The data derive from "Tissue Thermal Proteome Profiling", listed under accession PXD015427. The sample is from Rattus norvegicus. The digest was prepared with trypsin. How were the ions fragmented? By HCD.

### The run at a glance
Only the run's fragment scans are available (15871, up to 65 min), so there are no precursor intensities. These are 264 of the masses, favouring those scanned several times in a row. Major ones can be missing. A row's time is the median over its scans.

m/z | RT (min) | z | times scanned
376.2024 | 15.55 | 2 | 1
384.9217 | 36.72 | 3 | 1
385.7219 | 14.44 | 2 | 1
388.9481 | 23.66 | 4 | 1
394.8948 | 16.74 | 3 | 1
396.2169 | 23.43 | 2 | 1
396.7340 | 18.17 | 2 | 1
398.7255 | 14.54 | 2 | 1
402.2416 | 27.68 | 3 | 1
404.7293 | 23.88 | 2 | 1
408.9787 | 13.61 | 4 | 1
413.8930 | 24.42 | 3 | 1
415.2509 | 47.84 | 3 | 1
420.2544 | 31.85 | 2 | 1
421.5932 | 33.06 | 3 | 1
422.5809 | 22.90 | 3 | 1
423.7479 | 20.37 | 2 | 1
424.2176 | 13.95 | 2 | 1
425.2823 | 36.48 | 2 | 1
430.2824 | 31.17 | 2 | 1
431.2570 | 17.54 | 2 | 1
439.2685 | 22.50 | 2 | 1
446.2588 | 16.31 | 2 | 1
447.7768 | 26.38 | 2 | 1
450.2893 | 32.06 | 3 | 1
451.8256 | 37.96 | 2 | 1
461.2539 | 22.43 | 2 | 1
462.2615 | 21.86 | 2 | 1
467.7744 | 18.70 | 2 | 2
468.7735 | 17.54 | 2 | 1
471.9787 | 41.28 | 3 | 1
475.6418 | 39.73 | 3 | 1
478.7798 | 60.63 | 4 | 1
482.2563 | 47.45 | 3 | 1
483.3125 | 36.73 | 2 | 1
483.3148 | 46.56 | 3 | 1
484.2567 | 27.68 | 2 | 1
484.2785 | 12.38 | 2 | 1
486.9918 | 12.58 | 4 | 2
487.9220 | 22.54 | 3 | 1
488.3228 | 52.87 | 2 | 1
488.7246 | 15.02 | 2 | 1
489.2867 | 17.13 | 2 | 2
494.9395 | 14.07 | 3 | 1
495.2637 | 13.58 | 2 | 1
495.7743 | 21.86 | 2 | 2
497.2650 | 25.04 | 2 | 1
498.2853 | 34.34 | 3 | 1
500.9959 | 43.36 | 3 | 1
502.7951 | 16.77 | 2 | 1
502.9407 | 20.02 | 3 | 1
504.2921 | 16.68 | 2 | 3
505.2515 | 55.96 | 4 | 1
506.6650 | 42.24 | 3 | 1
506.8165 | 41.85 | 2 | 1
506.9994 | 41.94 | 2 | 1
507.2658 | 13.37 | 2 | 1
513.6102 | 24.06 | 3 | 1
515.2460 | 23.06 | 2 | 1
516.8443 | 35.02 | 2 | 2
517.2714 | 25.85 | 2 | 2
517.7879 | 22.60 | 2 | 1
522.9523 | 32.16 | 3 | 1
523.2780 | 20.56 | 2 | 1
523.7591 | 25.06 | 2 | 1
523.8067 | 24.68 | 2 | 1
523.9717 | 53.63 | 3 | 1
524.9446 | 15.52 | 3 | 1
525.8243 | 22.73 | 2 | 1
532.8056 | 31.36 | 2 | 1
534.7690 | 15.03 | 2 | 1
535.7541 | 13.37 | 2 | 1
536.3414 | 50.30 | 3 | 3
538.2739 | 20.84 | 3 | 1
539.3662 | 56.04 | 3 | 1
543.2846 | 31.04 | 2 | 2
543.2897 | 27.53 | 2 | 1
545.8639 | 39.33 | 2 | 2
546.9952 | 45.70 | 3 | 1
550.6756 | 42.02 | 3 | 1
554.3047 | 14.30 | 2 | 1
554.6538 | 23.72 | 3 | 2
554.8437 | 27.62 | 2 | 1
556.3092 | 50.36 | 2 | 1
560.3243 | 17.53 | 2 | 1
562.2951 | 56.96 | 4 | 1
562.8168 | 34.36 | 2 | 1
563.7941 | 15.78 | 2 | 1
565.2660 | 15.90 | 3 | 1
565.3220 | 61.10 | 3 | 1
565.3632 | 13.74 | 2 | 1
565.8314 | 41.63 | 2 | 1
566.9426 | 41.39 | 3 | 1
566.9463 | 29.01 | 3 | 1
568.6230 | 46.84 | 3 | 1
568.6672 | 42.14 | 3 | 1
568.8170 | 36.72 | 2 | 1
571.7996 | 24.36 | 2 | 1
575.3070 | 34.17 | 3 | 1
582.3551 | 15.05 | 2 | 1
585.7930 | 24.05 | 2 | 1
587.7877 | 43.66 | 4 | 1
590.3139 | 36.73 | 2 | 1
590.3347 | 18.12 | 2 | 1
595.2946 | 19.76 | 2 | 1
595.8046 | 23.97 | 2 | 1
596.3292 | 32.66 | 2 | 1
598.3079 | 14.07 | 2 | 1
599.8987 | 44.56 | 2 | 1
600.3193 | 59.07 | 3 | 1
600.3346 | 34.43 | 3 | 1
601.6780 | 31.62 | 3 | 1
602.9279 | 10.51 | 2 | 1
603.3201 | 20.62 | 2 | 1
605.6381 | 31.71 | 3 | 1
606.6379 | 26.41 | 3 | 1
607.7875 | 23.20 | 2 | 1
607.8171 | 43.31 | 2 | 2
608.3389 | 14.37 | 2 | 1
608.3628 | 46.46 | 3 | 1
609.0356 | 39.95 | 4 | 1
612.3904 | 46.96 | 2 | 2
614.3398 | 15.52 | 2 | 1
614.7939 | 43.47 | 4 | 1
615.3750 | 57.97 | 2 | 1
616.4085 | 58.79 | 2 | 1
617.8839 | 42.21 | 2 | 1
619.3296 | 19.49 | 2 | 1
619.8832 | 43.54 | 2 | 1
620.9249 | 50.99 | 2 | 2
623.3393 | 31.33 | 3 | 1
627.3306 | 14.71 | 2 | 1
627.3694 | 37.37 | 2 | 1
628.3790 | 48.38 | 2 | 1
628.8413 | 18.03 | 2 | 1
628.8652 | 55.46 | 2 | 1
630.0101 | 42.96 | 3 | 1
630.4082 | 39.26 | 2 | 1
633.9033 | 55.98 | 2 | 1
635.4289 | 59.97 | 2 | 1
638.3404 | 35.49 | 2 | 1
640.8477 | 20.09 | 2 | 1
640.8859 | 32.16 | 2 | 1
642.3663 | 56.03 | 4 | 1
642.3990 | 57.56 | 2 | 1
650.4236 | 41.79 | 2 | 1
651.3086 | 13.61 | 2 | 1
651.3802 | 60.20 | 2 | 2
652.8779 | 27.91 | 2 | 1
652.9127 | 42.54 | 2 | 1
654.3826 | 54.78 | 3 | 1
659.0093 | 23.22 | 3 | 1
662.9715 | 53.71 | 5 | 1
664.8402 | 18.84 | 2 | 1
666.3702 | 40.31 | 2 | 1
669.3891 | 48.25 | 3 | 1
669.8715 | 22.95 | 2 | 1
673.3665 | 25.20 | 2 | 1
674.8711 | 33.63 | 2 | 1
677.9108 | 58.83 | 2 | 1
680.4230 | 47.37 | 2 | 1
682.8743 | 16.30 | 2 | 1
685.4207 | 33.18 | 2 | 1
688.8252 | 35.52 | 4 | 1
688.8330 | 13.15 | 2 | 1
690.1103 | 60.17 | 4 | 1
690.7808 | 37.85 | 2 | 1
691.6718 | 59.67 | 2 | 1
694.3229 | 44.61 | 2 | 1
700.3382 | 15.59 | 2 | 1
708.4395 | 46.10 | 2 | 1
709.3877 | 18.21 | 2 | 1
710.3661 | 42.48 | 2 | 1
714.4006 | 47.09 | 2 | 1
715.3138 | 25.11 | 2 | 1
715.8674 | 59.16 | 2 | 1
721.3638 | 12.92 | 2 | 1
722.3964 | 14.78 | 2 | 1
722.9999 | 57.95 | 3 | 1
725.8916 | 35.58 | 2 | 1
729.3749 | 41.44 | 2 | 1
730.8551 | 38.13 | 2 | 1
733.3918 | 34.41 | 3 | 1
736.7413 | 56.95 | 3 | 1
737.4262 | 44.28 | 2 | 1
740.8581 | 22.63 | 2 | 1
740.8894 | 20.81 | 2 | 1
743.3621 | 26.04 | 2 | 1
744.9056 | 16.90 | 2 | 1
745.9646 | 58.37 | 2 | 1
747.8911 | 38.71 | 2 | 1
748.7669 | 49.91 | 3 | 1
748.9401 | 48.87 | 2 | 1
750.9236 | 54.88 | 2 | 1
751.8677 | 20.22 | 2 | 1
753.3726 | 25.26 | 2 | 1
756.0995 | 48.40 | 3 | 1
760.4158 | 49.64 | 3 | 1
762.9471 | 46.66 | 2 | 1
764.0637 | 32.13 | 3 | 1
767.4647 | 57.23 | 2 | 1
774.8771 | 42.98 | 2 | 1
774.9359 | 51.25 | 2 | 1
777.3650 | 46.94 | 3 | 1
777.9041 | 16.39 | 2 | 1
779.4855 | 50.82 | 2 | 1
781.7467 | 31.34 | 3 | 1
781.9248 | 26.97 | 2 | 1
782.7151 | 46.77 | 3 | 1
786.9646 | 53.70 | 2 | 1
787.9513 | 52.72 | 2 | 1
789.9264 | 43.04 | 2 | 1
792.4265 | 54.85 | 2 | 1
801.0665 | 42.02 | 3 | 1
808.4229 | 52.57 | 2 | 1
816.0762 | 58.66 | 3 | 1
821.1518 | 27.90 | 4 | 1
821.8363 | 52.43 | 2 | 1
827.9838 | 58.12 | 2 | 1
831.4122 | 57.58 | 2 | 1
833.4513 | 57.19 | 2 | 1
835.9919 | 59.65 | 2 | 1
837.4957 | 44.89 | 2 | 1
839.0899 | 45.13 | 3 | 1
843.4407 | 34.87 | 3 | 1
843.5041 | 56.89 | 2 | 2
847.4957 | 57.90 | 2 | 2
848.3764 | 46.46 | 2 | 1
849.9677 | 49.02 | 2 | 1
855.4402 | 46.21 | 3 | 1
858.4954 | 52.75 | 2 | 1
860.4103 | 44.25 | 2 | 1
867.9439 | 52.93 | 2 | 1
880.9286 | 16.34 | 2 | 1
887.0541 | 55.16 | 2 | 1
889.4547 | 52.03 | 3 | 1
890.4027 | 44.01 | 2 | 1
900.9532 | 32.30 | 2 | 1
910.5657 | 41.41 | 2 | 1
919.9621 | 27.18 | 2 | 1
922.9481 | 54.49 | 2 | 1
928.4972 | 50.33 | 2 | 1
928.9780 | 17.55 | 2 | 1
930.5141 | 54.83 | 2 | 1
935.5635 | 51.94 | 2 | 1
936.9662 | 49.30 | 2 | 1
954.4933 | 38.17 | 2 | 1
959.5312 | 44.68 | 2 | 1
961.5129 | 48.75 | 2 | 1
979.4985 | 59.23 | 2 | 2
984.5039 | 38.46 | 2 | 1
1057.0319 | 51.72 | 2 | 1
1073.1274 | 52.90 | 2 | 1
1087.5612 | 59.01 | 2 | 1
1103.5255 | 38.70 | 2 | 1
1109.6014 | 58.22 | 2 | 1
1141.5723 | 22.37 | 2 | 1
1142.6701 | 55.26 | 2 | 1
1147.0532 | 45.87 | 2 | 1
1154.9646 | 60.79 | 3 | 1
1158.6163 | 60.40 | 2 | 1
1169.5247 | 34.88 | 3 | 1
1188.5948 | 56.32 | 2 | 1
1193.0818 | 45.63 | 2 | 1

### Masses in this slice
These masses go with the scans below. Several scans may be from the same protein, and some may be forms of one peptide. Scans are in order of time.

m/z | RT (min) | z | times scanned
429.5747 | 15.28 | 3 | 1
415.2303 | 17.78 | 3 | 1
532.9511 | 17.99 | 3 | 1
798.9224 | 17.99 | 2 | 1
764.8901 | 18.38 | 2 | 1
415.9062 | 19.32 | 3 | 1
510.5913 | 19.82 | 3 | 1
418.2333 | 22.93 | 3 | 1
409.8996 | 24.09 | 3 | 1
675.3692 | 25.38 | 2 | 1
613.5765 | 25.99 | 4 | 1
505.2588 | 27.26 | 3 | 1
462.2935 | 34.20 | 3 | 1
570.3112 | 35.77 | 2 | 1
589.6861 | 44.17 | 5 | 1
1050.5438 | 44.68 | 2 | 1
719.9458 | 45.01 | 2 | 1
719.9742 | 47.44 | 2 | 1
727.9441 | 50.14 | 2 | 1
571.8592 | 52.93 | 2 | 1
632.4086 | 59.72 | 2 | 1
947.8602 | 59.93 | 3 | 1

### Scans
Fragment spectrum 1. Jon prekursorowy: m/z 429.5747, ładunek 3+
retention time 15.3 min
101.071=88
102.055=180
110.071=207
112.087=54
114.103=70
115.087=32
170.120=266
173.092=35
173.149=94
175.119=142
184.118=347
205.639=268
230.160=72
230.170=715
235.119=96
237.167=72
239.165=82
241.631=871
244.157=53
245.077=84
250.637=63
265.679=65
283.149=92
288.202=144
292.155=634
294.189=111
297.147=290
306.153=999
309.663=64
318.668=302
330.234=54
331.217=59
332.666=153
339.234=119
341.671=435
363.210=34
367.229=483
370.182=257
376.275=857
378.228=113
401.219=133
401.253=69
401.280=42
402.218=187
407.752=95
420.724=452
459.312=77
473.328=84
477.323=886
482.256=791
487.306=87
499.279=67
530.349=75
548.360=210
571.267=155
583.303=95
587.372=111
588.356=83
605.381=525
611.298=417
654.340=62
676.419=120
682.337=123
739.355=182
Matched peaks: 376.28 [y1 +K[TMT6plex]], 477.32 [y2 +T], 239.17 [y2 2+], 548.36 [y3 +A], 605.38 [y4 +G], 676.42 [y5 +A], 367.23 [b1 +[TMT6plex]-H], 184.12 [b1 2+], 482.26 [b2 +D], 241.63 [b2 2+], 611.30 [b3 +E], 306.15 [b3 2+], 682.34 [b4 +A], 341.67 [b4 2+], 739.36 [b5 +G], 370.18 [b5 2+], 459.31 [y2-H2O], 230.16 [y2-H2O 2+], 530.35 [y3-H2O], 265.68 [y3-H2O 2+], 587.37 [y4-H2O], 588.36 [y4-NH3], 294.19 [y4-H2O 2+], 297.15 [b3-H2O 2+], 332.67 [b4-H2O 2+], 339.23 [a1], 583.30 [a3], 654.34 [a4], 173.09 [int AT], 245.08 [int DE], 102.06 [Imm-E], 110.07 [Imm-H], 230.17 [intact tag]
What it could be:
1. [TMT6plex]-HDEAGATK[TMT6plex] | 99%
From: Solute carrier family 2 member 9 (Slc2a9, A0A8I6AVN8)

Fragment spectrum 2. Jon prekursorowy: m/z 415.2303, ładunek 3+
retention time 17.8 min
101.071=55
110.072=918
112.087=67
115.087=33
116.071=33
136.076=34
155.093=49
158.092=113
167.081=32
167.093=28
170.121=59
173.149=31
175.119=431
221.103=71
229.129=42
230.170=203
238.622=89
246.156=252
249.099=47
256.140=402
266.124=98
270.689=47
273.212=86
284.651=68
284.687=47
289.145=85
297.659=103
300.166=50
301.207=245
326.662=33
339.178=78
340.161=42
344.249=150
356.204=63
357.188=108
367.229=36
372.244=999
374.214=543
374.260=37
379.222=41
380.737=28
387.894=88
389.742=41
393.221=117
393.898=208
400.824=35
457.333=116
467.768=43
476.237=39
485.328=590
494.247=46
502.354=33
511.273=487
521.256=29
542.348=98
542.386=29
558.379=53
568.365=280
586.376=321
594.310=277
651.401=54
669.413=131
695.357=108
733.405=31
Matched peaks: 175.12 [y1 +R], 246.16 [y2 +A], 374.21 [y3 +Q], 511.27 [y4 +H], 256.14 [y4 2+], 301.21 [b1 +[TMT6plex]-A], 372.24 [b2 +A], 485.33 [b3 +L], 586.38 [b4 +T], 733.41 [b5 +M[Oxidation]], 158.09 [y1-NH3], 229.13 [y2-NH3], 356.20 [y3-H2O], 357.19 [y3-NH3], 494.25 [y4-NH3], 594.31 [y5-CH4SO], 695.36 [y6-CH4SO], 568.37 [b4-H2O], 669.41 [b5-CH4SO], 273.21 [a1], 344.25 [a2], 457.33 [a3], 558.38 [a4], 393.90 [prec-CH4SO 3+], 266.12 [int HQ], 101.07 [Imm-Q], 110.07 [Imm-H], 112.09 [Imm-R-NH3], 230.17 [intact tag]
What it could be:
1. [TMT6plex]-AALTM[Oxidation]HQAR | 99%
From: RUS family member 1 (Rusf1, Q499P8)

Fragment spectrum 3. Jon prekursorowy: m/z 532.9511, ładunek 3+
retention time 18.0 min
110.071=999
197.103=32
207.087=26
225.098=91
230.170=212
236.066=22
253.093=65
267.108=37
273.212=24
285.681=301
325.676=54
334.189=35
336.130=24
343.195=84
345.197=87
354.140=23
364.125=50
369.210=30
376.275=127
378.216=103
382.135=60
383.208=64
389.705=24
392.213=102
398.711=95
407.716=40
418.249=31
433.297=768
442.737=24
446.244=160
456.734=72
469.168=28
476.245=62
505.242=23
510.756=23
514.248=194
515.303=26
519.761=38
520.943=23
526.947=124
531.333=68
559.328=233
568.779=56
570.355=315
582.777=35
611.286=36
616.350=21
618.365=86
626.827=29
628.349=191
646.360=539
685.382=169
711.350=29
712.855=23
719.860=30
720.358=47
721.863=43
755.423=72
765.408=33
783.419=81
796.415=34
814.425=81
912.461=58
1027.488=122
Matched peaks: 376.28 [y1 +K[TMT6plex]], 433.30 [y2 +G], 570.36 [y3 +H], 285.68 [y3 2+], 685.38 [y4 +D], 343.20 [y4 2+], 814.43 [y5 +E], 407.72 [y5 2+], 476.25 [y6 2+ +H], 519.76 [y7 2+ +S], 626.83 [y9 2+ +TL], 345.20 [b1 +[TMT6plex]-D], 446.24 [b2 +T], 559.33 [b3 +L], 646.36 [b4 +S], 783.42 [b5 +H], 392.21 [b5 2+], 912.46 [b6 +E], 456.73 [b6 2+], 1027.49 [b7 +D], 514.25 [b7 2+], 582.78 [b8 2+ +H], 611.29 [b9 2+ +G], 334.19 [y4-H2O 2+], 796.42 [y5-H2O], 398.71 [y5-H2O 2+], 510.76 [y7-H2O 2+], 628.35 [b4-H2O], 765.41 [b5-H2O], 383.21 [b5-H2O 2+], 505.24 [b7-H2O 2+], 418.25 [a2], 531.33 [a3], 618.37 [a4], 755.42 [a5], 526.95 [prec-H2O 3+], 197.10 [int SH-CO], 207.09 [int SH-H2O], 225.10 [int SH], 253.09 [int DH], 267.11 [int HE], 336.13 [int SHE-H2O], 354.14 [int SHE], 364.13 [int HED-H2O], 382.14 [int HED], 469.17 [int SHED], 110.07 [Imm-H], 230.17 [intact tag]
What it could be:
1. [TMT6plex]-DTLSHEDHGK[TMT6plex] | 99%
From: Serine protease inhibitor A3L (Serpina3l, P05544)

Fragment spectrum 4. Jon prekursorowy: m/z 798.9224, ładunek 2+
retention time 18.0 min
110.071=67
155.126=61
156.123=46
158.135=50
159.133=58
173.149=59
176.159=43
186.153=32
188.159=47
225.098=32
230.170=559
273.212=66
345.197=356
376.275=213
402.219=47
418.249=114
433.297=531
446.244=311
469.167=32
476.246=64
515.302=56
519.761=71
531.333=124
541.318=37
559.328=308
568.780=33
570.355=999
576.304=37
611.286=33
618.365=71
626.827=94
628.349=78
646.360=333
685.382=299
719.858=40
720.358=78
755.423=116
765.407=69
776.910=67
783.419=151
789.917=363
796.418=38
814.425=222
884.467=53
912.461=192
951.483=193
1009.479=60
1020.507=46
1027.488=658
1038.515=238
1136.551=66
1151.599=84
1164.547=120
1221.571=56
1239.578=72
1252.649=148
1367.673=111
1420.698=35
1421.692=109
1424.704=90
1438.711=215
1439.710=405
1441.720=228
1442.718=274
Same neutral mass as scan 3, in a different charge state and at about the same time. The peaks in common include scan 3's y1, y2, y3, y4, y5, y6 2+, y7 2+ and y9 2+.
Matched peaks: 376.28 [y1 +K[TMT6plex]], 433.30 [y2 +G], 570.36 [y3 +H], 685.38 [y4 +D], 814.43 [y5 +E], 951.48 [y6 +H], 476.25 [y6 2+], 1038.52 [y7 +S], 519.76 [y7 2+], 1151.60 [y8 +L], 576.30 [y8 2+], 1252.65 [y9 +T], 626.83 [y9 2+], 345.20 [b1 +[TMT6plex]-D], 446.24 [b2 +T], 559.33 [b3 +L], 646.36 [b4 +S], 783.42 [b5 +H], 912.46 [b6 +E], 1027.49 [b7 +D], 1164.55 [b8 +H], 1221.57 [b9 +G], 611.29 [b9 2+], 796.42 [y5-H2O], 1020.51 [y7-H2O], 541.32 [b3-H2O], 628.35 [b4-H2O], 765.41 [b5-H2O], 1009.48 [b7-H2O], 418.25 [a2], 531.33 [a3], 618.37 [a4], 755.42 [a5], 884.47 [a6], 1136.55 [a8], 789.92 [prec-H2O 2+], 225.10 [int SH], 469.17 [int SHED], 110.07 [Imm-H], 230.17 [intact tag]
What it could be:
1. [TMT6plex]-DTLSHEDHGK[TMT6plex] | 99%
From: Serine protease inhibitor A3L (Serpina3l, P05544)

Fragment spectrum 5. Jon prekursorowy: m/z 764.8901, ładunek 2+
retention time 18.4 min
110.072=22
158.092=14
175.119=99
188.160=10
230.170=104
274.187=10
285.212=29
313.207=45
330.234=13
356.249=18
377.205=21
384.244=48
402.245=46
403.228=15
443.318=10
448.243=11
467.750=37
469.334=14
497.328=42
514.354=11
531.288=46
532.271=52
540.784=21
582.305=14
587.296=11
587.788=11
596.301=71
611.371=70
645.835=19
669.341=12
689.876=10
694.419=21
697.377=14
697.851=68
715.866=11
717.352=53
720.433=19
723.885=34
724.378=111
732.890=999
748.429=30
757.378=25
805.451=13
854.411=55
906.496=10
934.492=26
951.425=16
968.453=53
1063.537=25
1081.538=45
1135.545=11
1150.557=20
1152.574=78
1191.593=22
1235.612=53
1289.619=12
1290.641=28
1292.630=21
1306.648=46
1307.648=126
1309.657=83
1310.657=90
Matched peaks: 175.12 [y1 +R], 274.19 [y2 +V], 402.25 [y3 +Q], 531.29 [y4 +E], 717.35 [y6 +GE], 854.41 [y7 +H], 968.45 [y8 +N], 1081.54 [y9 +L], 1152.57 [y10 +A], 377.21 [b1 +[TMT6plex]-M[Oxidation]], 448.24 [b2 +A], 158.09 [y1-NH3], 951.43 [y8-NH3], 1063.54 [y9-H2O], 532.27 [y9-H2O 2+], 1135.55 [y10-NH3], 384.24 [b2-CH4SO], 497.33 [b3-CH4SO], 611.37 [b4-CH4SO], 748.43 [b5-CH4SO], 805.45 [b6-CH4SO], 934.49 [b7-CH4SO], 1191.59 [b9-CH4SO], 732.89 [prec-CH4SO 2+], 110.07 [Imm-H], 230.17 [intact tag]
What it could be:
1. [TMT6plex]-M[Oxidation]ALNHGEEQVR | 99%
From: Phosphoglycerate mutase (Bpgm, Q7TP58)

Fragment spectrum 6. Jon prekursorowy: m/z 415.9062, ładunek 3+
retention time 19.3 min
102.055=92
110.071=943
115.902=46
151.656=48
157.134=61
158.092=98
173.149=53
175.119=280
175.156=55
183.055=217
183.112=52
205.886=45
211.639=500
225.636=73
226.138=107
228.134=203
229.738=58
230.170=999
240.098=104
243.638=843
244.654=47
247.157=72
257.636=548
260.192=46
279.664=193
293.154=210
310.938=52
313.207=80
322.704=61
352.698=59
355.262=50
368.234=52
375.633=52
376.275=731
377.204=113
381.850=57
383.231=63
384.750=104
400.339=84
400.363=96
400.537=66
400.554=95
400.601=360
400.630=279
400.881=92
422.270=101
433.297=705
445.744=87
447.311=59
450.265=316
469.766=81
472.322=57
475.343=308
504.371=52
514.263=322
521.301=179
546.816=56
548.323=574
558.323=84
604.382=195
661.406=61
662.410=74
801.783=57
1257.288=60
Matched peaks: 376.28 [y1 +K[TMT6plex]], 475.34 [y2 +V], 661.41 [y4 +EG], 377.20 [b1 +[TMT6plex]-M[Oxidation]], 514.26 [b2 +H], 257.64 [b2 2+], 293.15 [b3 2+ +A], 450.27 [b2-CH4SO], 521.30 [b3-CH4SO], 102.06 [Imm-E], 110.07 [Imm-H], 230.17 [intact tag]
What it could be:
1. [TMT6plex]-M[Oxidation]HAEGVK[TMT6plex] | 95%
From: Transmembrane serine protease 9 like 1 (Tmprss9l1, A0A8I6A226)

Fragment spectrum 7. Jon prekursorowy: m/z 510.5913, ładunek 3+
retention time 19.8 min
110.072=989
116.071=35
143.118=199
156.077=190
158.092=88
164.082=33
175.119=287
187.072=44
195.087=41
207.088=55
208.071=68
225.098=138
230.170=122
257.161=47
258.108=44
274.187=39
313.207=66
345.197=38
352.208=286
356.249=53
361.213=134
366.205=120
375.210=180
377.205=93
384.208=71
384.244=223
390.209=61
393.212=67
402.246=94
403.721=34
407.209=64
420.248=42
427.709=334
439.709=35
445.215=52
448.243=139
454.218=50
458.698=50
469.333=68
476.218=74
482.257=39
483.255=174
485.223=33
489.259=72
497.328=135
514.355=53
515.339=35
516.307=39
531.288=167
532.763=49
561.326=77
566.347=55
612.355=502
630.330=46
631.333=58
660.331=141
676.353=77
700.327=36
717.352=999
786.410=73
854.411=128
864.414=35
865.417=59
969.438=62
Against scan 5, this peptide measures about 0.99 Da heavier. Recurring here: that scan's b1, b2, y1, y2, y3, y4, y6 and y7. Moved by the same mass: that scan's y8 to 969.44.
Matched peaks: 175.12 [y1 +R], 274.19 [y2 +V], 402.25 [y3 +Q], 531.29 [y4 +E], 660.33 [y5 +E], 717.35 [y6 +G], 854.41 [y7 +H], 427.71 [y7 2+], 969.44 [y8 +N[Deamidated]], 485.22 [y8 2+], 377.21 [b1 +[TMT6plex]-M[Oxidation]], 448.24 [b2 +A], 561.33 [b3 +L], 676.35 [b4 +N[Deamidated]], 407.21 [b5 2+ +H], 158.09 [y1-NH3], 257.16 [y2-NH3], 700.33 [y6-NH3], 476.22 [y8-H2O 2+], 532.76 [y9-H2O 2+], 384.24 [b2-CH4SO], 497.33 [b3-CH4SO], 612.36 [b4-CH4SO], 420.25 [a2], 489.26 [prec-CH4SO 3+], 187.07 [int GE], 195.09 [int HG], 258.11 [int EQ], 110.07 [Imm-H], 230.17 [intact tag]
What it could be:
1. [TMT6plex]-M[Oxidation]ALN[Deamidated]HGEEQVR | 99%
From: Phosphoglycerate mutase (Bpgm, Q7TP58)

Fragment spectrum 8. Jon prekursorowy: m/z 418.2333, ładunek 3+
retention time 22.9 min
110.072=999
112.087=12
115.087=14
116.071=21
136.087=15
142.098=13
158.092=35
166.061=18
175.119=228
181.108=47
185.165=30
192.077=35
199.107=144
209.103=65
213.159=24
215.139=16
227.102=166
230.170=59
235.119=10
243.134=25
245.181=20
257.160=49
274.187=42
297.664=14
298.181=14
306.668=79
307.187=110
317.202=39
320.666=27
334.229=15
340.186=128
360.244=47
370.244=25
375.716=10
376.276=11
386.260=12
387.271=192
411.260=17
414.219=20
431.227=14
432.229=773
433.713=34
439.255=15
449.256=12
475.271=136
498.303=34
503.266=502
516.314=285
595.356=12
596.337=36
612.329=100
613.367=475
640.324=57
Matched peaks: 175.12 [y1 +R], 274.19 [y2 +V], 387.27 [y3 +L], 516.31 [y4 +E], 613.37 [y5 +P], 307.19 [y5 2+], 375.72 [y6 2+ +H], 317.20 [b1 +[TMT6plex]-S], 432.23 [b2 +D], 503.27 [b3 +A], 640.32 [b4 +H], 320.67 [b4 2+], 433.71 [b6 2+ +PE], 158.09 [y1-NH3], 257.16 [y2-NH3], 370.24 [y3-NH3], 498.30 [y4-H2O], 595.36 [y5-H2O], 596.34 [y5-NH3], 298.18 [y5-H2O 2+], 414.22 [b2-H2O], 475.27 [a3], 612.33 [a4], 181.11 [int AH-CO], 185.17 [int LV-CO], 199.11 [int PE-CO], 209.10 [int AH], 213.16 [int LV], 215.14 [int EL-CO], 227.10 [int PE], 235.12 [int HP], 243.13 [int EL], 340.19 [int PEL], 439.26 [int PELV], 110.07 [Imm-H], 112.09 [Imm-R-NH3], 230.17 [intact tag]
What it could be:
1. [TMT6plex]-SDAHPELVR | 99%
From: KN motif and ankyrin repeat domain-containing protein 2 (Kank2, D3ZD05)

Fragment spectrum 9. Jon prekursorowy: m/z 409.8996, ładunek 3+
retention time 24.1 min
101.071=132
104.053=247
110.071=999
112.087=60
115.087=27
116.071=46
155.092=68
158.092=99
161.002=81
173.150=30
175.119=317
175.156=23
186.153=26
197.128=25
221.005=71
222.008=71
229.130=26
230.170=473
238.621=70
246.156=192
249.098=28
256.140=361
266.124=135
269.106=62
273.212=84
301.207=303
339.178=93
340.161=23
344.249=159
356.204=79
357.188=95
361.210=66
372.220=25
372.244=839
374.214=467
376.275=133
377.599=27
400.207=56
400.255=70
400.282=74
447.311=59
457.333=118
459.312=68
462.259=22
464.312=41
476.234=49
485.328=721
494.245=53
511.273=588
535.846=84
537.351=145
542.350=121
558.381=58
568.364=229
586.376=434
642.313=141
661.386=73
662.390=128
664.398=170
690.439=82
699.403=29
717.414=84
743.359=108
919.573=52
Against scan 2, this peptide measures about 15.99 Da lighter. The peaks in common include scan 2's b2, b3, b4, y1, y2, y3, y4 and y4 2+. Moved by the same mass: scan 2's b5 to 717.41.
Matched peaks: 175.12 [y1 +R], 246.16 [y2 +A], 374.21 [y3 +Q], 511.27 [y4 +H], 256.14 [y4 2+], 642.31 [y5 +M], 743.36 [y6 +T], 301.21 [b1 +[TMT6plex]-A], 372.24 [b2 +A], 485.33 [b3 +L], 586.38 [b4 +T], 717.41 [b5 +M], 158.09 [y1-NH3], 229.13 [y2-NH3], 356.20 [y3-H2O], 357.19 [y3-NH3], 494.25 [y4-NH3], 568.36 [b4-H2O], 699.40 [b5-H2O], 273.21 [a1], 344.25 [a2], 457.33 [a3], 558.38 [a4], 266.12 [int HQ], 269.11 [int MH], 101.07 [Imm-Q], 104.05 [Imm-M], 110.07 [Imm-H], 112.09 [Imm-R-NH3], 230.17 [intact tag]
What it could be:
1. [TMT6plex]-AALTMHQAR | 99%
From: RUS family member 1 (Rusf1, Q499P8)

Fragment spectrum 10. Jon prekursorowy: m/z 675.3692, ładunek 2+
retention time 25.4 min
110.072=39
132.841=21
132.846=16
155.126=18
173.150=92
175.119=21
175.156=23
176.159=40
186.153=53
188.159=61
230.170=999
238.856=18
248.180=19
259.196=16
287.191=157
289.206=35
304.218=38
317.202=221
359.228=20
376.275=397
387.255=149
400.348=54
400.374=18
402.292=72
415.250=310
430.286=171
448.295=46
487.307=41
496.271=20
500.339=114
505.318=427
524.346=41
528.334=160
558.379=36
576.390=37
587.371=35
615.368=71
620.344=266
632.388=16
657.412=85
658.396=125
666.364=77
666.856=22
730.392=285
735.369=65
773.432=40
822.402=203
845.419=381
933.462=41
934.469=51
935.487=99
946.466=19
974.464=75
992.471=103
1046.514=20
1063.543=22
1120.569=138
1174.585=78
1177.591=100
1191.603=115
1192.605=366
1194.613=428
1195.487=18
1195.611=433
Matched peaks: 376.28 [y1 +K[TMT6plex]], 505.32 [y2 +E], 620.34 [y3 +D], 735.37 [y4 +D], 822.40 [y5 +S], 935.49 [y6 +L], 1063.54 [y7 +Q], 287.19 [b1 +[TMT6plex]-G], 415.25 [b2 +Q], 528.33 [b3 +L], 615.37 [b4 +S], 730.39 [b5 +D], 845.42 [b6 +D], 974.46 [b7 +E], 487.31 [y2-H2O], 1046.51 [y7-NH3], 259.20 [a1], 387.26 [a2], 500.34 [a3], 587.37 [a4], 946.47 [a7], 666.36 [prec-H2O 2+], 666.86 [prec-NH3 2+], 230.17 [intact tag]
What it could be:
1. [TMT6plex]-GQLSDDEK[TMT6plex] | 99%
From: Myosin-10 (Myh11, A0A8I6A8G7)

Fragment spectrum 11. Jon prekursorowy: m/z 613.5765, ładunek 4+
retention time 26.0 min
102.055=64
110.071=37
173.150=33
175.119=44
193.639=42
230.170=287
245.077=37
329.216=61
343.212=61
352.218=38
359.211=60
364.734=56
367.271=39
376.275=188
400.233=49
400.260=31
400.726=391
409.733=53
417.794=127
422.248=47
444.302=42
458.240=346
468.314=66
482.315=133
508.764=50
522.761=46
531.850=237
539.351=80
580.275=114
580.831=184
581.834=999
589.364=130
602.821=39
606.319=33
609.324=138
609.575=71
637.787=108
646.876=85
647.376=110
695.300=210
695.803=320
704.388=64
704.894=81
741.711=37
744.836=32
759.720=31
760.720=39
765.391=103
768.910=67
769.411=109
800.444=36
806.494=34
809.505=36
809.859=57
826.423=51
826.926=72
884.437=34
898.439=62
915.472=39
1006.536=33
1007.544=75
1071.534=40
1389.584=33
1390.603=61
Matched peaks: 376.28 [y1 +K[TMT6plex]], 367.27 [y2 2+ +K[TMT6plex]], 417.79 [y3 2+ +T], 482.32 [y4 2+ +E], 531.85 [y5 2+ +V], 589.36 [y6 2+ +D], 646.88 [y7 2+ +D], 704.39 [y8 2+ +D], 768.91 [y9 2+ +E], 826.42 [y10 2+ +D], 193.64 [b1 2+ +[TMT6plex]-R], 343.21 [b4 2+ +VAE], 800.44 [b5 +D], 400.73 [b5 2+], 915.47 [b6 +D], 458.24 [b6 2+], 522.76 [b7 2+ +E], 580.28 [b8 2+ +D], 637.79 [b9 2+ +D], 1389.58 [b10 +D], 695.30 [b10 2+], 744.84 [b11 2+ +V], 468.31 [b2-NH3], 539.35 [b3-NH3], 898.44 [b6-NH3], 609.32 [prec-NH3 4+], 245.08 [int ED], 102.06 [Imm-E], 230.17 [intact tag], 609.58 [prec-NH3 4+ iso1], 647.38 [y7 2+ iso1], 695.80 [b10 2+ iso1], 704.89 [y8 2+ iso1], 769.41 [y9 2+ iso1], 826.93 [y10 2+ iso1]
What it could be:
1. [TMT6plex]-RVAEDDEDDDVETK[TMT6plex]K[TMT6plex] | 99%
From: Prothymosin alpha (Ptma, P06302)

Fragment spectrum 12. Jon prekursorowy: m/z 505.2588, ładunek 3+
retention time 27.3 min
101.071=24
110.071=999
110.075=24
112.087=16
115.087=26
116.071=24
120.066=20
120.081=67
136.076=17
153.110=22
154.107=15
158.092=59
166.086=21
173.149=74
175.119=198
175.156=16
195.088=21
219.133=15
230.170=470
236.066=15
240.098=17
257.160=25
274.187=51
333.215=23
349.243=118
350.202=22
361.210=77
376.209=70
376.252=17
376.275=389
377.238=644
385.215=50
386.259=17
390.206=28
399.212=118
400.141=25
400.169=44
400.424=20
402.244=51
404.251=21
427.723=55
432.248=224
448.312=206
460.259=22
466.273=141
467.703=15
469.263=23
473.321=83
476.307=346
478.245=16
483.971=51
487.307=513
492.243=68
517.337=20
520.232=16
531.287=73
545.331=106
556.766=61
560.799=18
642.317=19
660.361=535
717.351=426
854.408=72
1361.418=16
Compared with scan 7, the neutral mass is about 16.00 Da lighter. Shared peaks include that scan's y1, y2, y3, y4, y6 and y7. Moved by the same mass, divided by the ion's charge: that scan's b1 to 361.21, b2 to 432.25, b3 to 545.33, b4 to 660.36, b5 2+ to 399.21.
Matched peaks: 175.12 [y1 +R], 274.19 [y2 +V], 402.24 [y3 +Q], 531.29 [y4 +E], 717.35 [y6 +GE], 854.41 [y7 +H], 361.21 [b1 +[TMT6plex]-M], 432.25 [b2 +A], 545.33 [b3 +L], 660.36 [b4 +N[Deamidated]], 399.21 [b5 2+ +H], 427.72 [b6 2+ +G], 492.24 [b7 2+ +E], 556.77 [b8 2+ +E], 158.09 [y1-NH3], 257.16 [y2-NH3], 385.22 [y3-NH3], 642.32 [y5-H2O], 390.21 [b5-H2O 2+], 333.22 [a1], 404.25 [a2], 517.34 [a3], 195.09 [int HG], 101.07 [Imm-Q], 110.07 [Imm-H], 112.09 [Imm-R-NH3], 230.17 [intact tag]
What it could be:
1. [TMT6plex]-MALN[Deamidated]HGEEQVR | 99%
From: Phosphoglycerate mutase (Bpgm, Q7TP58)

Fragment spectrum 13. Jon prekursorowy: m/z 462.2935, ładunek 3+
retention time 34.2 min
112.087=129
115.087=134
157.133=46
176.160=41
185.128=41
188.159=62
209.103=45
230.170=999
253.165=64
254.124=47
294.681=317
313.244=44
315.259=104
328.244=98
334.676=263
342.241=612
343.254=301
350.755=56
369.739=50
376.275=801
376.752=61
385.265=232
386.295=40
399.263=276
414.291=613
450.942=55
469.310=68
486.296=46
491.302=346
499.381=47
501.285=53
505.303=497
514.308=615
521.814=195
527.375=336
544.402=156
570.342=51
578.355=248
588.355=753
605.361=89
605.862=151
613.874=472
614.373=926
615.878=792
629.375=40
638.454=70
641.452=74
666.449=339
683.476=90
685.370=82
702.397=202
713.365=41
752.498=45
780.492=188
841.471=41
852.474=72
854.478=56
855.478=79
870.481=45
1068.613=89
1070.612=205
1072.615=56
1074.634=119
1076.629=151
Matched peaks: 376.28 [y1 +K[TMT6plex]], 491.30 [y2 +D], 588.36 [y3 +P], 294.68 [y3 2+], 702.40 [y4 +N], 486.30 [y6 2+ +LR], 521.81 [y7 2+ +A], 343.25 [b1 +[TMT6plex]-L], 414.29 [b2 +A], 527.38 [b3 +L], 683.48 [b4 +R], 342.24 [b4 2+], 399.26 [b5 2+ +N], 505.30 [b7 2+ +PD], 570.34 [y3-H2O], 685.37 [y4-NH3], 841.47 [y5-NH3], 666.45 [b4-NH3], 780.49 [b5-NH3], 315.26 [a1], 386.30 [a2], 499.38 [a3], 157.13 [int AL-CO], 185.13 [int AL], 112.09 [Imm-R-NH3], 230.17 [intact tag]
What it could be:
1. [TMT6plex]-LALRNPDK[TMT6plex] | 99%
From: Serine protease inhibitor A3L (Serpina3l, P05544) (or a close relative)

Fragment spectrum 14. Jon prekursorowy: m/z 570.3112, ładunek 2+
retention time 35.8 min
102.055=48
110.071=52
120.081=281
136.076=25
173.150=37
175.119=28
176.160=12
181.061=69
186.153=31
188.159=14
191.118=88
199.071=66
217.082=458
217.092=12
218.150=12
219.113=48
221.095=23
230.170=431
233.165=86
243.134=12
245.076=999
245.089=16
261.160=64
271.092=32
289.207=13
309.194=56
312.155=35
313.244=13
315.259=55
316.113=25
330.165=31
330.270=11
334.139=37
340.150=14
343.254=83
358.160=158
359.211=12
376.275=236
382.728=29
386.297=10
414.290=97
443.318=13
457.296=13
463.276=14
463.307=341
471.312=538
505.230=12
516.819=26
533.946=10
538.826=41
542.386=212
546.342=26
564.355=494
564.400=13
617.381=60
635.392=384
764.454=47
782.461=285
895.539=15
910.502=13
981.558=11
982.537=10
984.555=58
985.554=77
Matched peaks: 376.28 [y1 +K[TMT6plex]], 463.31 [y2 +S], 564.36 [y3 +T], 635.39 [y4 +A], 782.46 [y5 +F], 895.54 [y6 +I], 245.08 [b2 +DE], 358.16 [b3 +I], 505.23 [b4 +F], 546.34 [y3-H2O], 617.38 [y4-H2O], 309.19 [y4-H2O 2+], 764.45 [y5-H2O], 382.73 [y5-H2O 2+], 340.15 [b3-H2O], 217.08 [a2], 330.17 [a3], 191.12 [int FA-CO], 219.11 [int FA], 233.17 [int IF-CO], 243.13 [int EI], 261.16 [int IF], 102.06 [Imm-E], 120.08 [Imm-F], 230.17 [intact tag]
What it could be:
1. DEIFATSK[TMT6plex] | 99%
From: Myosin-10 (Myh11, A0A8I6A8G7)

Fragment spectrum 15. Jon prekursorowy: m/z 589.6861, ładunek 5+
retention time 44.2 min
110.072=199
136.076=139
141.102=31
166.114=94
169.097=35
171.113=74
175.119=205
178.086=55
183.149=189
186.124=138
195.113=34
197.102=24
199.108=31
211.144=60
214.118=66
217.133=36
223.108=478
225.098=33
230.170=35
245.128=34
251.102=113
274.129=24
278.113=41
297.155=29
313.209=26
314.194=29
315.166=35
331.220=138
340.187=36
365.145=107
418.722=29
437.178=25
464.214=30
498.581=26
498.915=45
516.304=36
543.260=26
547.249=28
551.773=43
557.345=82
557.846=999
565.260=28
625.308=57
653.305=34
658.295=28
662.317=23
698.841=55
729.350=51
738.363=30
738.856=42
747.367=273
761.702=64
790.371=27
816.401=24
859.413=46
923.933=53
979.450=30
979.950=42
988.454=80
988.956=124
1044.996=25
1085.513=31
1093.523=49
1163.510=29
Matched peaks: 175.12 [y1 +R], 331.22 [y2 +R], 166.11 [y2 2+], 418.72 [y6 2+], 551.77 [y8 2+ +HE], 625.31 [y9 2+ +F], 698.84 [y10 2+ +F], 747.37 [y11 2+ +P], 498.58 [y11 3+], 859.41 [y13 2+ +SH], 923.93 [y14 2+ +E], 988.45 [y15 2+ +E], 1045.00 [y16 2+ +I], 1093.52 [y17 2+ +P], 729.35 [y17 3+], 761.70 [y18 3+ +P], 251.10 [b2 +SY], 365.15 [b3 +N], 464.21 [b4 +V], 565.26 [b5 +T], 662.32 [b6 +P], 313.21 [y2-H2O], 314.19 [y2-NH3], 543.26 [y4-NH3], 1085.51 [y8-NH3], 738.36 [y11-H2O 2+], 738.86 [y11-NH3 2+], 979.45 [y15-H2O 2+], 979.95 [y15-NH3 2+], 547.25 [b5-H2O], 223.11 [a2], 171.11 [int TP-CO], 183.15 [int PI-CO], 186.12 [int NV-CO], 195.11 [int PP], 197.10 [int SH-CO], 199.11 [int TP], 211.14 [int PI], 214.12 [int NV], 217.13 [int PF-CO], 225.10 [int SH], 245.13 [int PF], 278.11 [int YN], 297.16 [int NVT-H2O], 315.17 [int NVT], 340.19 [int PIE], 658.30 [int PFFHE], 110.07 [Imm-H], 136.08 [Imm-Y], 498.92 [y11 3+ iso1], 988.96 [y15 2+ iso1]
What it could be:
1. SYNVTPPPIEESHPFFHEIYNDRR | 99%
From: Phosphoglycerate mutase (Bpgm, Q7TP58)

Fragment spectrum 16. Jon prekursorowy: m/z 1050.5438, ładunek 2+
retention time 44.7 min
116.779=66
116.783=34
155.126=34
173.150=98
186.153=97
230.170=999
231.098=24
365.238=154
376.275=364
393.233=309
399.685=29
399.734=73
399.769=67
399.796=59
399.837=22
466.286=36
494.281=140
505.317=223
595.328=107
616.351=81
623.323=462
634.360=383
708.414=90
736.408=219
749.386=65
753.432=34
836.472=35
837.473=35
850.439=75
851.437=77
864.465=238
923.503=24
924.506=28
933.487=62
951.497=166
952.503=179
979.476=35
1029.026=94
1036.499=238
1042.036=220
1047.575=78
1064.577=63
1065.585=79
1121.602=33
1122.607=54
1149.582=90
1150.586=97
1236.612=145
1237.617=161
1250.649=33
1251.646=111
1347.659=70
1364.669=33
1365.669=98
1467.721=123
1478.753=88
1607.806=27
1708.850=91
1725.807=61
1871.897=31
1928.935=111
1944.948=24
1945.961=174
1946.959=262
Matched peaks: 376.28 [y1 +K[TMT6plex]], 505.32 [y2 +E], 634.36 [y3 +E], 749.39 [y4 +D], 850.44 [y5 +T], 979.48 [y6 +E], 1036.50 [y7 +G], 1149.58 [y8 +L], 1236.61 [y9 +S], 1364.67 [y10 +Q], 393.23 [b1 +[TMT6plex]-Y], 494.28 [b2 +T], 623.32 [b3 +E], 736.41 [b4 +L], 864.47 [b5 +Q], 951.50 [b6 +S], 1064.58 [b7 +L], 1121.60 [b8 +G], 1250.65 [b9 +E], 616.35 [y3-H2O], 933.49 [b6-H2O], 365.24 [a1], 466.29 [a2], 595.33 [a3], 708.41 [a4], 836.47 [a5], 923.50 [a6], 231.10 [int TE], 230.17 [intact tag], 837.47 [a5 iso1], 851.44 [y5 iso1], 952.50 [b6 iso1], 1065.59 [b7 iso1], 1150.59 [y8 iso1], 1237.62 [y9 iso1]
What it could be:
1. [TMT6plex]-YTELQSLGETDEEK[TMT6plex] | 99%
From: Small ribosomal subunit protein mS23 (Mrps23, D3ZIN7)

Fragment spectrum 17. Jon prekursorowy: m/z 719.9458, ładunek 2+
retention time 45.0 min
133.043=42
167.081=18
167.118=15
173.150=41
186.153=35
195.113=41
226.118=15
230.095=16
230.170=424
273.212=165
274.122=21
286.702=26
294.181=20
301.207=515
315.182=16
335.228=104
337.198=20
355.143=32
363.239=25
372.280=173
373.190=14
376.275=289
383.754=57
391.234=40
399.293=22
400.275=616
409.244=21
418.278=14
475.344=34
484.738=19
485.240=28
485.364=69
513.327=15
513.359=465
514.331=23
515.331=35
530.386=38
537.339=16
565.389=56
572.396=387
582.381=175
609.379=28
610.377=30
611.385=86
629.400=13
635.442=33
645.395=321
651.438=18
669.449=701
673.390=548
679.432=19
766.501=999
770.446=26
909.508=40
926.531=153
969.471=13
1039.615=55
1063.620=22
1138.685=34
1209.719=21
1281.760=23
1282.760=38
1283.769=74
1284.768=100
Matched peaks: 376.28 [y1 +K[TMT6plex]], 475.34 [y2 +V], 572.40 [y3 +P], 669.45 [y4 +P], 335.23 [y4 2+], 766.50 [y5 +P], 383.75 [y5 2+], 926.53 [y6 +C[Carbamidomethyl]], 1039.62 [y7 +L], 1138.69 [y8 +V], 301.21 [b1 +[TMT6plex]-A], 400.28 [b2 +V], 513.36 [b3 +L], 673.39 [b4 +C[Carbamidomethyl]], 770.45 [b5 +P], 1063.62 [b8 +PPV], 651.44 [y4-H2O], 909.51 [y6-NH3], 273.21 [a1], 372.28 [a2], 485.36 [a3], 645.40 [a4], 167.12 [int PP-CO], 195.11 [int PP], 274.12 [int LC[Carbamidomethyl]], 294.18 [int PPV], 355.14 [int C[Carbamidomethyl]PP], 373.19 [int VLC[Carbamidomethyl]], 391.23 [int PPPV], 133.04 [Imm-C(cam)], 230.17 [intact tag]
What it could be:
1. [TMT6plex]-AVLC[Carbamidomethyl]PPPVK[TMT6plex] | 99%
From: Ras-related C3 botulinum toxin substrate 1 (Rac1, Q6RUV5)

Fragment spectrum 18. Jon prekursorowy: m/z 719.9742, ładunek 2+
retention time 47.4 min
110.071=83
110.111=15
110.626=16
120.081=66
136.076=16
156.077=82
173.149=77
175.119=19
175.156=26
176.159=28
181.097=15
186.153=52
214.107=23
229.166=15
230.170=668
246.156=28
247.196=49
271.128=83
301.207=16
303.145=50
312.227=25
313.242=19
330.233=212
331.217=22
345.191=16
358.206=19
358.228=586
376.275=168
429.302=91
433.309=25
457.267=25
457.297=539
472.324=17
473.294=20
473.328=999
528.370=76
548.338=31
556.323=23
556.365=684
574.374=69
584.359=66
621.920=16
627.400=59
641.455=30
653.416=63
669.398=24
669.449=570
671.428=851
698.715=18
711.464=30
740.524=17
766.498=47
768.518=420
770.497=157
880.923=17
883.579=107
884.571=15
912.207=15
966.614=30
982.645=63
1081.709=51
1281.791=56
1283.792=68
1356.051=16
Matched peaks: 376.28 [y1 +K[TMT6plex]], 473.33 [y2 +P], 574.37 [y3 +T], 671.43 [y4 +P], 770.50 [y5 +V], 883.58 [y6 +I], 982.65 [y7 +V], 1081.71 [y8 +V], 358.23 [b1 +[TMT6plex]-Q], 457.30 [b2 +V], 556.37 [b3 +V], 669.45 [b4 +I], 768.52 [b5 +V], 966.61 [b7 +PT], 653.42 [y4-H2O], 330.23 [a1], 429.30 [a2], 528.37 [a3], 641.46 [a4], 740.52 [a5], 711.46 [prec-NH3 2+], 312.23 [int VVI], 230.17 [intact tag]
What it could be:
1. [TMT6plex]-QVVIVPTPK[TMT6plex] | 99%
From: Deoxynucleotidyltransferase, terminal, interacting protein 2 (Dnttip2, D3ZHM7)

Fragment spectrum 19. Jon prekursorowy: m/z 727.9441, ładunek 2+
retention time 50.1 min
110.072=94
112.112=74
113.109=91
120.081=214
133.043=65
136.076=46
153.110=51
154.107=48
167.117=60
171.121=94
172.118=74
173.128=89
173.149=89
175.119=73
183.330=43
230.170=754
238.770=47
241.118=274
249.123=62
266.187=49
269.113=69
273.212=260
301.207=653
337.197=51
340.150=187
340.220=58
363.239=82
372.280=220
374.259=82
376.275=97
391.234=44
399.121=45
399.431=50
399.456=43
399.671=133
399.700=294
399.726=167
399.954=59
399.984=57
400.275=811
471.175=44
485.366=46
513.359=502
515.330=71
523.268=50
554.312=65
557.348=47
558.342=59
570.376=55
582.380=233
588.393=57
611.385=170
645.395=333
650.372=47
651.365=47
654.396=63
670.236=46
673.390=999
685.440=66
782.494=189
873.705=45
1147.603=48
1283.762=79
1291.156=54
Compared with scan 17, this peptide measures about 16.00 Da heavier. Shared peaks include scan 17's b1, b2, b3, b4 and y1. Moved by the same mass: scan 17's y3 to 588.39, y4 to 685.44, y5 to 782.49.
Matched peaks: 376.28 [y1 +K[TMT6plex]], 588.39 [y3 +P[Oxidation]V], 685.44 [y4 +P], 782.49 [y5 +P], 301.21 [b1 +[TMT6plex]-A], 400.28 [b2 +V], 513.36 [b3 +L], 673.39 [b4 +C[Carbamidomethyl]], 273.21 [a1], 372.28 [a2], 485.37 [a3], 645.40 [a4], 133.04 [Imm-C(cam)], 230.17 [intact tag]
What it could be:
1. [TMT6plex]-AVLC[Carbamidomethyl]PPP[Oxidation]VK[TMT6plex] | 70%
From: Ras-related C3 botulinum toxin substrate 1 (Rac1, Q6RUV5), if the peptide is right

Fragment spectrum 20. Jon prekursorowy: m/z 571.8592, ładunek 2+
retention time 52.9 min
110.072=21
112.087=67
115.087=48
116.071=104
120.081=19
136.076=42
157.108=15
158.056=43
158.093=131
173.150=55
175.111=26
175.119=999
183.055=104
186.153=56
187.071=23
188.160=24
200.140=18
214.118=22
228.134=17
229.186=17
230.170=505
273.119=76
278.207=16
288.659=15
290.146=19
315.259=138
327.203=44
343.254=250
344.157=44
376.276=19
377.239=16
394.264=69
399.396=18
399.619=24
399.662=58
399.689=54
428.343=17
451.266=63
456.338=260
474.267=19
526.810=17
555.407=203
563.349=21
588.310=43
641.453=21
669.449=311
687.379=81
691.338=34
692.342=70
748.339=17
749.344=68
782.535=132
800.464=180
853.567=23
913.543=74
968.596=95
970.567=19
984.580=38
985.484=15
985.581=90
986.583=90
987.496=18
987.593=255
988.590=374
Matched peaks: 175.12 [y1 +R], 290.15 [y2 +D], 474.27 [y4 +LA], 588.31 [y5 +N], 687.38 [y6 +V], 800.46 [y7 +L], 343.25 [b1 +[TMT6plex]-L], 456.34 [b2 +L], 555.41 [b3 +V], 669.45 [b4 +N], 782.54 [b5 +L], 853.57 [b6 +A], 968.60 [b7 +D], 157.11 [y1-H2O], 158.09 [y1-NH3], 273.12 [y2-NH3], 344.16 [y3-NH3], 315.26 [a1], 428.34 [a2], 641.45 [a4], 563.35 [prec-NH3 2+], 187.07 [int AD], 200.14 [int NL-CO], 214.12 [int VN], 228.13 [int NL], 327.20 [int LVN], 112.09 [Imm-R-NH3], 230.17 [intact tag]
What it could be:
1. [TMT6plex]-LLVNLADR | 99%
From: a variant or close relative of KN motif and ankyrin repeat domain-containing protein 2 (Kank2, D3ZD05)

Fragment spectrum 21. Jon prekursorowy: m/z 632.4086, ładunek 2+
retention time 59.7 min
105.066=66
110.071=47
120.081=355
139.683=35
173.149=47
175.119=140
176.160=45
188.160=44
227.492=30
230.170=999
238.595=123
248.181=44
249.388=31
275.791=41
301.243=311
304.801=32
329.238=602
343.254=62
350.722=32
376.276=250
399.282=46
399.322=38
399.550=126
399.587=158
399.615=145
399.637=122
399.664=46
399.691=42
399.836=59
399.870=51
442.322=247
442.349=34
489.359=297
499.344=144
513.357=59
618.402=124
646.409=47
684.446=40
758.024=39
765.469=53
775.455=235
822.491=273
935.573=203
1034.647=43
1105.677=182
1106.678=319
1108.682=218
Matched peaks: 376.28 [y1 +K[TMT6plex]], 489.36 [y2 +L], 618.40 [y3 +E], 765.47 [y4 +F], 822.49 [y5 +G], 935.57 [y6 +L], 329.24 [b1 +[TMT6plex]-V], 442.32 [b2 +L], 499.34 [b3 +G], 646.41 [b4 +F], 775.46 [b5 +E], 301.24 [a1], 120.08 [Imm-F], 230.17 [intact tag]
What it could be:
1. [TMT6plex]-VLGFELK[TMT6plex] | 99%
From: WD repeat, SAM and U-box domain-containing protein 1 (Wdsub1, Q5FVN8)

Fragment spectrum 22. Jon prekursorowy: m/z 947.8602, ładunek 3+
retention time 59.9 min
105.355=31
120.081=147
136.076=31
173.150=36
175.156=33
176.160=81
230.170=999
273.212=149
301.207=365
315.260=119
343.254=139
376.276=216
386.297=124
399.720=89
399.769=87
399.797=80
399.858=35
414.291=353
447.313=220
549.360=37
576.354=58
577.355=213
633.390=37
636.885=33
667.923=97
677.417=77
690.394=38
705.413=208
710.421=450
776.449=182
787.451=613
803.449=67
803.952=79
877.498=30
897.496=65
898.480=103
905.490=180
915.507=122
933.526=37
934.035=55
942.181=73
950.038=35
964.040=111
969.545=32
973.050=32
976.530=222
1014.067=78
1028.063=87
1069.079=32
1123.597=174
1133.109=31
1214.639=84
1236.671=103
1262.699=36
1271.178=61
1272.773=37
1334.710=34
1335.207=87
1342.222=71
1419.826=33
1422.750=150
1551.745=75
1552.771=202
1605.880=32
Matched peaks: 376.28 [y1 +K[TMT6plex]], 447.31 [y2 +A], 576.35 [y3 +E], 690.39 [y4 +N], 787.45 [y5 +P], 915.51 [y6 +Q], 1272.77 [y7 +K[TMT6plex]], 636.89 [y7 2+], 1419.83 [y8 +F], 710.42 [y8 2+], 1605.88 [y10 +AD], 803.45 [y10 2+], 933.53 [y12 2+ +FI], 1069.08 [y15 2+ +AEA], 1133.11 [y16 2+ +Q], 1214.64 [y17 2+ +Y], 1271.18 [y18 2+ +L], 301.21 [b1 +[TMT6plex]-A], 414.29 [b2 +L], 577.36 [b3 +Y], 705.41 [b4 +Q], 776.45 [b5 +A], 905.49 [b6 +E], 976.53 [b7 +A], 1123.60 [b8 +F], 1236.67 [b9 +I], 1422.75 [b11 +AD], 964.04 [b13 2+ +FK[TMT6plex]], 1028.06 [b14 2+ +Q], 897.50 [y6-H2O], 898.48 [y6-NH3], 1552.77 [b12-NH3], 273.21 [a1], 386.30 [a2], 549.36 [a3], 677.42 [a4], 877.50 [a6], 942.18 [prec-NH3 3+], 633.39 [int FK[TMT6plex]Q], 120.08 [Imm-F], 136.08 [Imm-Y], 230.17 [intact tag], 803.95 [y10 2+ iso1], 934.04 [y12 2+ iso1]
What it could be:
1. [TMT6plex]-ALYQAEAFIADFK[TMT6plex]QPNEAK[TMT6plex] | 99%
From: Serine protease inhibitor A3L (Serpina3l, P05544)

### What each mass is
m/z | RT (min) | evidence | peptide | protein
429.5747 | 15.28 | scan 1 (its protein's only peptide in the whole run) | [TMT6plex]-HDEAGATK[TMT6plex] | Slc2a9 (rests on one peptide)
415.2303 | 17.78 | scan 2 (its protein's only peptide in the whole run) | [TMT6plex]-AALTM[Oxidation]HQAR | Rusf1 (rests on one peptide)
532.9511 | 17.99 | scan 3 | [TMT6plex]-DTLSHEDHGK[TMT6plex] | Serpina3l
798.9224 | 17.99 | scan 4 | [TMT6plex]-DTLSHEDHGK[TMT6plex] | Serpina3l
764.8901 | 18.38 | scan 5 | [TMT6plex]-M[Oxidation]ALNHGEEQVR | Bpgm
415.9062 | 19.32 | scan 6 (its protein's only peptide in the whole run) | [TMT6plex]-M[Oxidation]HAEGVK[TMT6plex] | Tmprss9l1 (rests on one peptide)
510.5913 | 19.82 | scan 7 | [TMT6plex]-M[Oxidation]ALN[Deamidated]HGEEQVR | Bpgm
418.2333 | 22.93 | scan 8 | [TMT6plex]-SDAHPELVR | Kank2
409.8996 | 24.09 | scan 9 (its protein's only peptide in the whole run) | [TMT6plex]-AALTMHQAR | Rusf1 (rests on one peptide)
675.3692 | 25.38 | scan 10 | [TMT6plex]-GQLSDDEK[TMT6plex] | Myh11
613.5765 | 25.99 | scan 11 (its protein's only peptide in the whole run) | [TMT6plex]-RVAEDDEDDDVETK[TMT6plex]K[TMT6plex] | Ptma (rests on one peptide)
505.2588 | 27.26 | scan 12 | [TMT6plex]-MALN[Deamidated]HGEEQVR | Bpgm
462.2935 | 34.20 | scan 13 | [TMT6plex]-LALRNPDK[TMT6plex] | Serpina3l (or a close relative)
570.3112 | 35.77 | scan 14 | DEIFATSK[TMT6plex] | Myh11
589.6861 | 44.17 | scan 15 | SYNVTPPPIEESHPFFHEIYNDRR | Bpgm
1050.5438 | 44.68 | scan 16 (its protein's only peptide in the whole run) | [TMT6plex]-YTELQSLGETDEEK[TMT6plex] | Mrps23 (rests on one peptide)
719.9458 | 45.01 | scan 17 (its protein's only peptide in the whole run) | [TMT6plex]-AVLC[Carbamidomethyl]PPPVK[TMT6plex] | Rac1 (rests on one peptide)
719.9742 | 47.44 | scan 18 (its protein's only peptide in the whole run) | [TMT6plex]-QVVIVPTPK[TMT6plex] | Dnttip2 (rests on one peptide)
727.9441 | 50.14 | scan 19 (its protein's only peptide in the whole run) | [TMT6plex]-AVLC[Carbamidomethyl]PPP[Oxidation]VK[TMT6plex] (uncertain) | Rac1, if the peptide is right (rests on one peptide)
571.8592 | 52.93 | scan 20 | [TMT6plex]-LLVNLADR | a variant or close relative of Kank2
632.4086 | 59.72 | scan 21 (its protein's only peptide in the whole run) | [TMT6plex]-VLGFELK[TMT6plex] | Wdsub1 (rests on one peptide)
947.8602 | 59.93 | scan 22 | [TMT6plex]-ALYQAEAFIADFK[TMT6plex]QPNEAK[TMT6plex] | Serpina3l

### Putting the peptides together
- Scans 3, 4, 13 and 22: 3 peptides of Serine protease inhibitor A3L (Serpina3l, P05544). These scans cover residues 27-36, 60-67 and 155-173 of its 413 residues. 1 of the peptides could also come from a close relative.
- Scans 5, 7, 12 and 15: 2 peptides of Phosphoglycerate mutase (Bpgm, Q7TP58). These scans cover residues 103-113 and 118-141 of its 395 residues.
- Scans 8 and 20: 2 peptides of KN motif and ankyrin repeat domain-containing protein 2 (Kank2, D3ZD05) or of its close relatives.
- Scans 10 and 14: 2 peptides of Myosin-10 (Myh11, A0A8I6A8G7). These scans cover residues 5-12 and 1668-1675 of its 1971 residues.